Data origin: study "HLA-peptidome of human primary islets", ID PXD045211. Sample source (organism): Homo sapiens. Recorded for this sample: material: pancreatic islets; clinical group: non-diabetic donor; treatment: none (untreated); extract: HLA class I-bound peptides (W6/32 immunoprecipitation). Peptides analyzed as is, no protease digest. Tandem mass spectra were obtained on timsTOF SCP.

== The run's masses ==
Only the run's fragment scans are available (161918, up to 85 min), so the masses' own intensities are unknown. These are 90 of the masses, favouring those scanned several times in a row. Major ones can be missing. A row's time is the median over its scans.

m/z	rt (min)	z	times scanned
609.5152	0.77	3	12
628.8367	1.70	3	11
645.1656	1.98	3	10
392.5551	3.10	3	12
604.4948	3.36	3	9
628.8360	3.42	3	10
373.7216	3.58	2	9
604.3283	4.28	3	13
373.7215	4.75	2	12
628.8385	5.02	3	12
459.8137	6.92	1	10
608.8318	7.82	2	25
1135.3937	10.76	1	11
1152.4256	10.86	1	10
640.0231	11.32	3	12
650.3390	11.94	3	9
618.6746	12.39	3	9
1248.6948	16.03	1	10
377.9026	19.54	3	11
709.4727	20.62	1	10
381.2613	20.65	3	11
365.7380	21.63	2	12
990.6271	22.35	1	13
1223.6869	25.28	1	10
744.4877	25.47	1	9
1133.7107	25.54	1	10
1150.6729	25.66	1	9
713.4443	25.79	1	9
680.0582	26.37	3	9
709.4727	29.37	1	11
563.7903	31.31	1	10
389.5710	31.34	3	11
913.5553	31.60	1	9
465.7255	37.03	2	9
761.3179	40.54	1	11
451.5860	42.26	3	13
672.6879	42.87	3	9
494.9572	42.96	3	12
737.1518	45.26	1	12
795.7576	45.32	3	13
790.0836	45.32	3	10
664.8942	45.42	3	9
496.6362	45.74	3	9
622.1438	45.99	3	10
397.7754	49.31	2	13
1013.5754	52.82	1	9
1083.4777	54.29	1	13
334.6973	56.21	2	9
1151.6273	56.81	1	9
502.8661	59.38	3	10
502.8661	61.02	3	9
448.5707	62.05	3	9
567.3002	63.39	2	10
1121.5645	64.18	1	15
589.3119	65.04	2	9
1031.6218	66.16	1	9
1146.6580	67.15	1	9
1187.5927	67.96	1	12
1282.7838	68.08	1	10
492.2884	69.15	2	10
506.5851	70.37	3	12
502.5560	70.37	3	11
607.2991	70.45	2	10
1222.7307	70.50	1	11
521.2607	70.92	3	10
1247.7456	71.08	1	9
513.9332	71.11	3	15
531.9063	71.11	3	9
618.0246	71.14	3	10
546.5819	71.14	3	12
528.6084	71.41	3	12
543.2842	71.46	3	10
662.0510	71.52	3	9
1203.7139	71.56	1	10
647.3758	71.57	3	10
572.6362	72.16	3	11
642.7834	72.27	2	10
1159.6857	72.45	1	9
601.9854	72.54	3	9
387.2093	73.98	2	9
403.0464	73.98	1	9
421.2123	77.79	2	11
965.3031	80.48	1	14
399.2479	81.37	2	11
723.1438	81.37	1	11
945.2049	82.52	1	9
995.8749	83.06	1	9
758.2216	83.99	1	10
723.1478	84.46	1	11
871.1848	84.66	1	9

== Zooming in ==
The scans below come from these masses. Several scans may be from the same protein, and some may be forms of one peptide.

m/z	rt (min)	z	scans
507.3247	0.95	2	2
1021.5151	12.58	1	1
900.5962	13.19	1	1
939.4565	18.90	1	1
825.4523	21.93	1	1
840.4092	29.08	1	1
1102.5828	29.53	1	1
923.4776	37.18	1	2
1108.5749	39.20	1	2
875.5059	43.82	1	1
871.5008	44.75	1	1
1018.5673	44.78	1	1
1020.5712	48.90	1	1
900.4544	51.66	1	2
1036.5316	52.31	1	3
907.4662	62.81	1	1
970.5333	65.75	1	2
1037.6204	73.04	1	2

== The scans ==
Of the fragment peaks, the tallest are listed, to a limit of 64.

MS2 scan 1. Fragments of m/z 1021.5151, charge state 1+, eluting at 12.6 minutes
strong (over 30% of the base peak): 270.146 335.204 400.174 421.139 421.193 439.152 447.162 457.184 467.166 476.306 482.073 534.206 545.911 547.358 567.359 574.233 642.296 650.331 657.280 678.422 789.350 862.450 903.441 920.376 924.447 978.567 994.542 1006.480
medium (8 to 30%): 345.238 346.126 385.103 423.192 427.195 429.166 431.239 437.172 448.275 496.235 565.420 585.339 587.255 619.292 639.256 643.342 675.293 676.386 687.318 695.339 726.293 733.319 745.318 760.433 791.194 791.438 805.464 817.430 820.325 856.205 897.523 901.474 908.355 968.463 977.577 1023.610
Proposed sequence: TEDEVLTSK
Assignment confidence: probable, 90%
From: Telomerase RNA component interacting RNase (TRIR, Q9BQ61)
Fragment matches: b5 574.233, y3 335.204, y8-NH3 903.441, y5 547.358, y7 791.438, b3 346.126, y4 448.275, y4-NH3 431.239, y6 676.386, b6 687.318

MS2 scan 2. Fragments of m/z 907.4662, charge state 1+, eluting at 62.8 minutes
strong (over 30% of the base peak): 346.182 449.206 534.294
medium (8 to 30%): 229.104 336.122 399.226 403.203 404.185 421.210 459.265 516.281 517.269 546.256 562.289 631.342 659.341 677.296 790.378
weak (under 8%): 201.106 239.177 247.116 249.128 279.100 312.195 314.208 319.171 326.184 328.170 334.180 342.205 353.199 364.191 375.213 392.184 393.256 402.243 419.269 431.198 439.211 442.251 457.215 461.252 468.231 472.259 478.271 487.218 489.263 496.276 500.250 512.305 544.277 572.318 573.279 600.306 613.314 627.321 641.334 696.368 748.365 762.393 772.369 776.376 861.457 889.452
Proposed sequence: LGYDLPMV
Assignment confidence: secure, 99%
From: Spectrin alpha chain, non-erythrocytic 1 (SPTAN1, Q13813)
Fragment matches: y3 346.182, b4 449.206, a5 534.294, int(GYD) 336.122, b5 562.289, y4 459.265, b6 659.341, a4 421.210, b7 790.378, int(PM) 229.104, a6 631.342, b4-H2O 431.198, y2 249.128, a7 762.393, prec-H2O 889.452, b5-H2O 544.277, b3 334.180, int(YDL) 392.184, int(YD) 279.100, y3-H2O 328.170, y7-H2O 776.376, int(DLPM) 457.215, b7-H2O 772.369, b6-H2O 641.334, int(PM-CO) 201.106

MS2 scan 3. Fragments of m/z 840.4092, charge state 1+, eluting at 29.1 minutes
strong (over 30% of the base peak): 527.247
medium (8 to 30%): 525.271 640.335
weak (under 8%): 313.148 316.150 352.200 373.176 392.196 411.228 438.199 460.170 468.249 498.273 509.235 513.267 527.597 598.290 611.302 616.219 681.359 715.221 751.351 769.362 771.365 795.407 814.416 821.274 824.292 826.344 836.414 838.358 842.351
Proposed sequence: AEIPGGPEA
Assignment confidence: secure, 98%
From: Neuroendocrine convertase 1 (PCSK1, P29120)
Fragment matches: y6 527.247, y7 640.335, b6 525.271, int(PGGPE) 438.199, y6-H2O 509.235, y3 316.150, b8 751.351, b4 411.228, b5 468.249, y8 769.362, y4 373.176

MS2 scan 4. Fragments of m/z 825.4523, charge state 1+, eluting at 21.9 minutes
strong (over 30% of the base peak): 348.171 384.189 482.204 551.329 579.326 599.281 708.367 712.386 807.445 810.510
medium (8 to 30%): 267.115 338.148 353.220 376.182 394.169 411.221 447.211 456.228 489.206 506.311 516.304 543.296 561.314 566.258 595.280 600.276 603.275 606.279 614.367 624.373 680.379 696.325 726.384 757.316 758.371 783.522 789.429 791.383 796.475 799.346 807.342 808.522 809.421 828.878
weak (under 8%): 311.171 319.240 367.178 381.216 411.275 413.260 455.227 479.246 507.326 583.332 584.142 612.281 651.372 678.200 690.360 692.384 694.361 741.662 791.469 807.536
Proposed sequence: LLGSAHEV
Assignment confidence: secure, 99%
From: Spectrin alpha chain, non-erythrocytic 1 (SPTAN1, Q13813)
Fragment matches: b7 708.367, y3 384.189, a6 551.329, b6 579.326, prec-H2O 807.445, y6 599.281, a7 680.379, b6-H2O 561.314, y6 iso1 600.276, int(AHE) 338.148, b4-H2O 353.220, y7-H2O 694.361, b7-H2O 690.360, y4 455.227

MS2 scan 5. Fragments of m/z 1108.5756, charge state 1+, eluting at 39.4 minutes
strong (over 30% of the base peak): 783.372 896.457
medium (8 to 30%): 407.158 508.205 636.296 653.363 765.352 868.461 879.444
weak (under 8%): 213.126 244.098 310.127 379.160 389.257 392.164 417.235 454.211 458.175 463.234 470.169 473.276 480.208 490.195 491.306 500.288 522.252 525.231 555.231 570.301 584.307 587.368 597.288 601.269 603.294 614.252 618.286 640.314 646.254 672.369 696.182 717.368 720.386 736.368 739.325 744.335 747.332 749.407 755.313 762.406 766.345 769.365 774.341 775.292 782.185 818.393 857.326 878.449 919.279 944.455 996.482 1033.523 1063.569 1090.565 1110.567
Proposed sequence: NEYTKFIPP
Assignment confidence: secure, 99%
From: [Pyruvate dehydrogenase [acetyl-transferring]]-phosphatase 1, mitochondrial (PDP1, Q9P0J1)
Fragment matches: b7 896.457, b6 783.372, b3 407.158, b7-NH3 879.444, b4 508.205, b5 636.296, a7 868.461, b6-H2O 765.352, b7-H2O 878.449, b5-H2O 618.286, b6-NH3 766.345, b2 244.098, y4 473.276, prec-H2O 1090.565, int(EYTK) 522.252, int(KFI) 389.257, a3 379.160, y2 213.126, a4 480.208, b4-H2O 490.195

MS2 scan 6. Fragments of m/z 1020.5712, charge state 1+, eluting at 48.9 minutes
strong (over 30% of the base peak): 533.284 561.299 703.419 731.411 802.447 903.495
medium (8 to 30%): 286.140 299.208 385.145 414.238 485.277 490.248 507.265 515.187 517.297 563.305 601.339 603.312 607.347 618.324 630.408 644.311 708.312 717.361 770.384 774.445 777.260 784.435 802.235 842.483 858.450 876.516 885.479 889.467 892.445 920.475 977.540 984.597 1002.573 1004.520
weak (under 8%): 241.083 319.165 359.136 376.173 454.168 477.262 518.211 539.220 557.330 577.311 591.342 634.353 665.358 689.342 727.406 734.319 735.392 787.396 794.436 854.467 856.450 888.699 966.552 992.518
Proposed sequence: KIGDFGLATV
Assignment confidence: uncertain, 50%
Could also be: KLGDFGLATV (uncertain, 50%)
From: Serine/threonine-protein kinase A-Raf (ARAF, P10398) (or a close relative)
Fragment matches for the first candidate: b8 802.447, b5 561.299, b7 731.411, a7 703.419, b9 903.495, y6 607.347, b4 414.238, b6 618.324, prec-H2O 1002.573, b9-H2O 885.479, a8 774.445, int(IGD) 286.140, b3 299.208, b8-H2O 784.435

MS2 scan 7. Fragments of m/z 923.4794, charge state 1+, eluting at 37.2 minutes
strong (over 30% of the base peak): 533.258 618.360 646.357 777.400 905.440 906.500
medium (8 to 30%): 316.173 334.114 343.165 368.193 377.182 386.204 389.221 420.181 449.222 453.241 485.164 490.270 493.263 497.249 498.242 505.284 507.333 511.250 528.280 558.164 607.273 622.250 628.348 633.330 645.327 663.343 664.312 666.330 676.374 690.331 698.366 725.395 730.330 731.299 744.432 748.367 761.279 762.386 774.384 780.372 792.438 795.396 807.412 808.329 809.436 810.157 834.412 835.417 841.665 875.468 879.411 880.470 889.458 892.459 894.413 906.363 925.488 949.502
Proposed sequence: KEAGFLMGA
Assignment confidence: secure, 99%
From: Calpain-15 (CAPN15, O75808)
Fragment matches: b7 777.400, b6 646.357, a6 618.360, prec-H2O 905.440, b4 386.204, b6-H2O 628.348, y7 666.330, b8 834.412, int(GFLM) 449.222, b4-H2O 368.193, int(AGFL) 389.221

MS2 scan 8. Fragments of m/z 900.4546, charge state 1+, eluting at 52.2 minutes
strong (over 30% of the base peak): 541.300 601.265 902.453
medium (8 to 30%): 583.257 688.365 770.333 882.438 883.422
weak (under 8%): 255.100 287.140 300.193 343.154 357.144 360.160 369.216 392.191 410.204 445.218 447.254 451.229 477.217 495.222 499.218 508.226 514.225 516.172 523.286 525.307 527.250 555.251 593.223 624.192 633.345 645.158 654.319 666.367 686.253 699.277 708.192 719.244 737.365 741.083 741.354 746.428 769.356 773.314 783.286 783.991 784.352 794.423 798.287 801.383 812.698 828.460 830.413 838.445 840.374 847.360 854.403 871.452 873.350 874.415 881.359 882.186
Proposed sequence: DPFPGSPAI
Assignment confidence: secure, 99%
From: Integrator complex subunit 5 (INTS5, Q6P9B9)
Fragment matches: y6 541.300, b6 601.265, y7 688.365, prec-NH3 883.422, prec-H2O 882.438, b6-H2O 583.257, b3 360.160, int(PGSPA) 410.204, b8 769.356, y6-H2O 523.286, y3 300.193, b5 514.225, y4-H2O 369.216, a8 741.354

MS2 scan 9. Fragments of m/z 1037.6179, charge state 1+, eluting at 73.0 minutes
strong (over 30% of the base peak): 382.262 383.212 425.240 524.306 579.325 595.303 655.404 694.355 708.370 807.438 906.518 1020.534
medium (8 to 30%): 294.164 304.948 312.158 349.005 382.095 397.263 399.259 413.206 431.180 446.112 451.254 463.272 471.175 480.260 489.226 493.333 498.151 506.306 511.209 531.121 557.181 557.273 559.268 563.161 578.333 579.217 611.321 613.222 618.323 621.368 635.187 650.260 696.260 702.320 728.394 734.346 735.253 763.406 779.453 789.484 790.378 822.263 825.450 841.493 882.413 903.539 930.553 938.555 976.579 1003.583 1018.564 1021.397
Proposed sequence: VPWPVDIVI
Assignment confidence: secure, 99%
From: Gamma-tubulin complex component 5 (TUBGCP5, Q96RT8)
Fragment matches: y6 655.404, int(PVDI) 425.240, b7 807.438, int(PWPVDI) 708.370, b8 906.518, b3 383.212, int(PVDIV) 524.306, b5 579.325, b6 694.355, b4 480.260, a7 779.453, int(PVD) 312.158, y7 841.493, y8 938.555

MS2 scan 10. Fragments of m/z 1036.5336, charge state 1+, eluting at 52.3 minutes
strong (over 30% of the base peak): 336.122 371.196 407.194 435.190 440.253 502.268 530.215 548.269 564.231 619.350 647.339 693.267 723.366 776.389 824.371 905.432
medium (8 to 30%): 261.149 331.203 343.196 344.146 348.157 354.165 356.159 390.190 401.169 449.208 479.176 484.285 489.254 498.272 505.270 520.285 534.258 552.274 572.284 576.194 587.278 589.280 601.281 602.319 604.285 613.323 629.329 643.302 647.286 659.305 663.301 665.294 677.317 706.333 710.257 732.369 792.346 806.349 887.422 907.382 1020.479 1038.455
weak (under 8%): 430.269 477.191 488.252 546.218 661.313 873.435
Proposed sequence: VLYGDVEEL
Assignment confidence: secure, 99%
From: Cytoskeleton-associated protein 4 (CKAP4, Q07065)
Fragment matches: b6 647.339, b7 776.389, b5 548.269, y7 824.371, a6 619.350, int(YGD) 336.122, b8 905.432, int(YGDV) 435.190, y6-H2O 643.302, int(GDVE) 401.169, b6-H2O 629.329, int(LYGD) 449.208, y5 604.285, y7-H2O 806.349, y4 489.254, b8-H2O 887.422, a5 520.285, int(DVE) 344.146, y2 261.149, y3 390.190, y6 661.313

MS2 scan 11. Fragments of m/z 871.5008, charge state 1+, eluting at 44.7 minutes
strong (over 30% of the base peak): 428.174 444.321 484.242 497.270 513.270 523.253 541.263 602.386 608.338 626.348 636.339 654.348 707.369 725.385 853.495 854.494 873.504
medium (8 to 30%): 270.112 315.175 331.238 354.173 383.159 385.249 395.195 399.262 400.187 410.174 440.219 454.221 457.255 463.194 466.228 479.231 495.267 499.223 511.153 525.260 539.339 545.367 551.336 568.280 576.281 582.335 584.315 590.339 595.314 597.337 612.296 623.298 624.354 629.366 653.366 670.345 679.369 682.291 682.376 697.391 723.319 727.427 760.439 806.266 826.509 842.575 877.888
Proposed sequence: GPDGTLLAK
Assignment confidence: secure, 99%
From: Omega-amidase NIT2 (NIT2, Q9NQR4)
Fragment matches: b6-H2O 523.253, b6 541.263, b8 725.385, b7 654.348, b7-H2O 636.339, a6 513.270, y6 602.386, a7 626.348, y4 444.321, b8-H2O 707.369, b5 428.174, int(PDGTL) 484.242, prec-H2O 853.495, b5-H2O 410.174, y3 331.238, b3 270.112, y5 545.367, int(GTLL) 385.249, a8 697.391, int(TLLA) 399.262, a5 400.187

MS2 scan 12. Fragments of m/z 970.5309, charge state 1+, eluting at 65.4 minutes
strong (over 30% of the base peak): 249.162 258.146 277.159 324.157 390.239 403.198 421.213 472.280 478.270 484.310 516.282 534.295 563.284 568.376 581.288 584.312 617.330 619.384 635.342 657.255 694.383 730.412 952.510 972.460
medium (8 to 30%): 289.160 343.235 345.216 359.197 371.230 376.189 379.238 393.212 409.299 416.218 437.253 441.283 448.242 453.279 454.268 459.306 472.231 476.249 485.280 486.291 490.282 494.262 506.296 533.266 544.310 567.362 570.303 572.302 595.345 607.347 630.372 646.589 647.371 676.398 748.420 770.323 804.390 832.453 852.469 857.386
Proposed sequence: YIISGLTGF
Assignment confidence: secure, 99%
From: Atlastin-2 (ATL2, Q8NHH9)
Fragment matches: a6 619.384, b5 534.295, b5-H2O 516.282, prec-H2O 952.510, y3 324.157, a2 249.162, y6 581.288, y7 694.383, y6-H2O 563.284, b3 390.239, b7-H2O 730.412, int(ISG) 258.146, b2 277.159, b7 748.420, y5 494.262, int(IISG) 371.230, int(SGLT) 359.197, y5-H2O 476.249, a5 506.296, b6 647.371, y4 437.253

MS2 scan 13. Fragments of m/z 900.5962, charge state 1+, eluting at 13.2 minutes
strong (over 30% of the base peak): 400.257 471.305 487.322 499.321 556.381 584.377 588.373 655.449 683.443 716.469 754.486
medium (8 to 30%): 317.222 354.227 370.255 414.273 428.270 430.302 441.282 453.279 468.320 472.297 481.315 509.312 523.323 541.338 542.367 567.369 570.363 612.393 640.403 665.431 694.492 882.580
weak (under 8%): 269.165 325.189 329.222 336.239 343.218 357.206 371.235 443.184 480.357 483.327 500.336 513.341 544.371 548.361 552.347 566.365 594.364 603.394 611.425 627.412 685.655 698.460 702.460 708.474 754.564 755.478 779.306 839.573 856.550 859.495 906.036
Proposed sequence: ALKTGIVAK
Assignment confidence: secure, 99%
From: Telomerase RNA component interacting RNase (TRIR, Q9BQ61)
Fragment matches: b7 683.443, b6 584.377, b8 754.486, a6 556.381, a7 655.449, y6 588.373, y5 487.322, y7 716.469, int(LKTG) 400.257, y6-H2O 570.363, prec-H2O 882.580, y3 317.222, y4 430.302, b4 414.273, b7-H2O 665.431, b5-H2O 453.279, b8 iso1 755.478, y7-H2O 698.460, int(TGIV) 371.235, b6-H2O 566.365

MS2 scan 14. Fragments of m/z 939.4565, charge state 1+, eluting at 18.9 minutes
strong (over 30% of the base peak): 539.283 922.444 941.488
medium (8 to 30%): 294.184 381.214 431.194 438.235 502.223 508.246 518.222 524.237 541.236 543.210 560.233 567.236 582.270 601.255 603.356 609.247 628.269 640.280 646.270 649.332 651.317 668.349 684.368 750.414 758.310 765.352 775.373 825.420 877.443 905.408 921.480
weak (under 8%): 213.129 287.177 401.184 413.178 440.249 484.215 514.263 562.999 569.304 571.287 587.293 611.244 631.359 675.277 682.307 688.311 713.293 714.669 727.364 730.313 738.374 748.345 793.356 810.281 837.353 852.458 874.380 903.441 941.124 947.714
Proposed sequence: NSAQTGSFK
Assignment confidence: secure, 99%
From: ATP synthase F(0) complex subunit g, mitochondrial (ATP5MG, O75964)
Fragment matches: y5 539.283, prec-NH3 922.444, a8 765.352, b7-H2O 628.269, y2 294.184, y4 438.235, b7 646.270, y3 381.214, b6-H2O 541.236, b5 502.223, y8 825.420, y6-H2O 649.332, b8 793.356, b4 401.184, y7 738.374, b5-H2O 484.215

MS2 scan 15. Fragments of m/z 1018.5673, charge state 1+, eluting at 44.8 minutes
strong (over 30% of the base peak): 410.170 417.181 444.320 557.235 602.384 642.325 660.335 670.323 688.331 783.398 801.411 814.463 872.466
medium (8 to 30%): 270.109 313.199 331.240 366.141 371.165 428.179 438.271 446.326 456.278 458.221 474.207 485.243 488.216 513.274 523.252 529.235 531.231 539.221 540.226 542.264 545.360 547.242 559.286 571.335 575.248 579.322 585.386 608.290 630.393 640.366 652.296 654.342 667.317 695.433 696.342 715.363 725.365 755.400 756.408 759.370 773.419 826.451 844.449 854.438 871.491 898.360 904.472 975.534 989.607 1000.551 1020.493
Compared with scan 11, this peptide measures about 147.07 Da heavier. The peaks in common include scan 11's y3, y4, y5 and y6. Moved by the same mass: scan 11's b3 to 417.181 (b4 here), b5 to 575.248 (b6 here), b6 to 688.331 (b7 here), b7 to 801.411 (b8 here), b8 to 872.466 (b9 here).
Proposed sequence: FGPDGTLLAK
Assignment confidence: secure, 99%
From: Omega-amidase NIT2 (NIT2, Q9NQR4)
Fragment matches: b8 801.411, b9 872.466, y4 444.320, b7 688.331, b7-H2O 670.323, y6 602.384, y8 814.463, b6-H2O 557.235, b8-H2O 783.398, a7 660.335, b4 417.181, prec-H2O 1000.551, y9 871.491, a8 773.419, b5 474.207, b6 575.248, y3 331.240, b9-H2O 854.438, a9 844.449, int(GPD) 270.109, y5 545.360

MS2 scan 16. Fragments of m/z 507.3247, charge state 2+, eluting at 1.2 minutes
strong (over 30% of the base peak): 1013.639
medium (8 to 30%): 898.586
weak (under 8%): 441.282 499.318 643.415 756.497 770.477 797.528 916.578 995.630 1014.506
Proposed sequence: KEIKKVATP
Assignment confidence: secure, 99%
From: Histone H1.0 (H1-0, P07305)
Fragment matches: prec 1013.639, b8 898.586, y7 756.497, b7 797.528, b4 499.318, b8-NH3(2+) 441.282, y6 643.415

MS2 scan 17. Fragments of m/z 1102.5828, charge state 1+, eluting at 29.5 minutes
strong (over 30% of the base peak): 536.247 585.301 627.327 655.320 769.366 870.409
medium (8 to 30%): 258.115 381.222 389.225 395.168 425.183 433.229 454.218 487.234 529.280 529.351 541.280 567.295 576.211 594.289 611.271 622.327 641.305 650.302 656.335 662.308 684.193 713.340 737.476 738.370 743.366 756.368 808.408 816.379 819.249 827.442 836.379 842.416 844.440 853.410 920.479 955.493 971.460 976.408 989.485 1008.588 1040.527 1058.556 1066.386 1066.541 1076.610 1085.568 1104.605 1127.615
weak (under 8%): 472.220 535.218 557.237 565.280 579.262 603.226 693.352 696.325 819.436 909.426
Proposed sequence: FLQEHNTTL
Assignment confidence: probable, 90%
From: Protein Daple (CCDC88C, Q9P219)
Fragment matches: b6 769.366, y5 585.301, b5 655.320, b7 870.409, a5 627.327, y5-H2O 567.295, b3 389.225, b8 971.460, y7 842.416, int(QEH) 395.168, b7-NH3 853.410, y8 955.493, y6-H2O 696.325

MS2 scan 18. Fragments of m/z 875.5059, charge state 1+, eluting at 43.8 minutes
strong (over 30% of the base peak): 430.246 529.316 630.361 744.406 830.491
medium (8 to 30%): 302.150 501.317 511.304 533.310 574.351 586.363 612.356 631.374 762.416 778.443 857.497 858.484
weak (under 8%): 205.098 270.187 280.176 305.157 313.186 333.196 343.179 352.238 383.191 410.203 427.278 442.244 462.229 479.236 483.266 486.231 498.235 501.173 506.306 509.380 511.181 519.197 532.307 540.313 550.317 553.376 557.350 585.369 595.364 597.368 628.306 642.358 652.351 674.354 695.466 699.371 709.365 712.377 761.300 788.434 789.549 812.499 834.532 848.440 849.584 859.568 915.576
Proposed sequence: PFGKVTNL
Assignment confidence: probable, 90%
Could also be: PFGKVTNI (outside chance, 10%)
From: Polypyrimidine tract-binding protein 3 (PTBP3, O95758) (or a close relative)
Fragment matches for the first candidate: b5 529.316, b6 630.361, b7 744.406, b4 430.246, y6 631.374, prec-NH3 858.484, b5-H2O 511.304, y7 778.443, b6-H2O 612.356, y5 574.351, a5 501.317, b3 302.150, prec-H2O 857.497, int(FG) 205.098, int(FGK) 333.196

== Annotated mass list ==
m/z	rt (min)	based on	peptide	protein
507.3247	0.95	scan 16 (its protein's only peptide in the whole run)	KEIKKVATP	H1-0 (rests on one peptide)
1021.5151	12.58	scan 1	TEDEVLTSK	TRIR
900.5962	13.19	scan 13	ALKTGIVAK	TRIR
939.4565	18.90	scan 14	NSAQTGSFK	ATP5MG
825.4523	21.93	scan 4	LLGSAHEV	SPTAN1
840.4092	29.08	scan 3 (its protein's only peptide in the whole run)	AEIPGGPEA	PCSK1 (rests on one peptide)
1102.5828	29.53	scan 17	FLQEHNTTL	CCDC88C
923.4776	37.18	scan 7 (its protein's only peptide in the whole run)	KEAGFLMGA	CAPN15 (rests on one peptide)
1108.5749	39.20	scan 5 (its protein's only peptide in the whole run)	NEYTKFIPP	PDP1 (rests on one peptide)
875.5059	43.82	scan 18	PFGKVTNL	PTBP3 (or a close relative)
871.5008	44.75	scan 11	GPDGTLLAK	NIT2
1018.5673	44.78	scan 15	FGPDGTLLAK	NIT2
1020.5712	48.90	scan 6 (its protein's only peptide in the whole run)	KIGDFGLATV (I or L uncertain)	ARAF (or a close relative) (rests on one peptide)
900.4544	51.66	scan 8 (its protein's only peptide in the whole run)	DPFPGSPAI	INTS5 (rests on one peptide)
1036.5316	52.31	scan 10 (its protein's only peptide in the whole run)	VLYGDVEEL	CKAP4 (rests on one peptide)
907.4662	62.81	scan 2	LGYDLPMV	SPTAN1
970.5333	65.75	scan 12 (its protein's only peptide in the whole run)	YIISGLTGF	ATL2 (rests on one peptide)
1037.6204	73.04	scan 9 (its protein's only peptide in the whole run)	VPWPVDIVI	TUBGCP5 (rests on one peptide)

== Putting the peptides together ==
- Scans 1 and 13: 2 peptides of Telomerase RNA component interacting RNase (TRIR, Q9BQ61). These scans cover residues 126-134 and 138-146 of its 176 residues.
- Scans 2 and 4: 2 peptides of Spectrin alpha chain, non-erythrocytic 1 (SPTAN1, Q13813). These scans cover residues 1228-1235 and 2355-2362 of its 2472 residues.
- Scans 11 and 15: 2 peptides of Omega-amidase NIT2 (NIT2, Q9NQR4). These scans cover residues 100-109 of its 276 residues.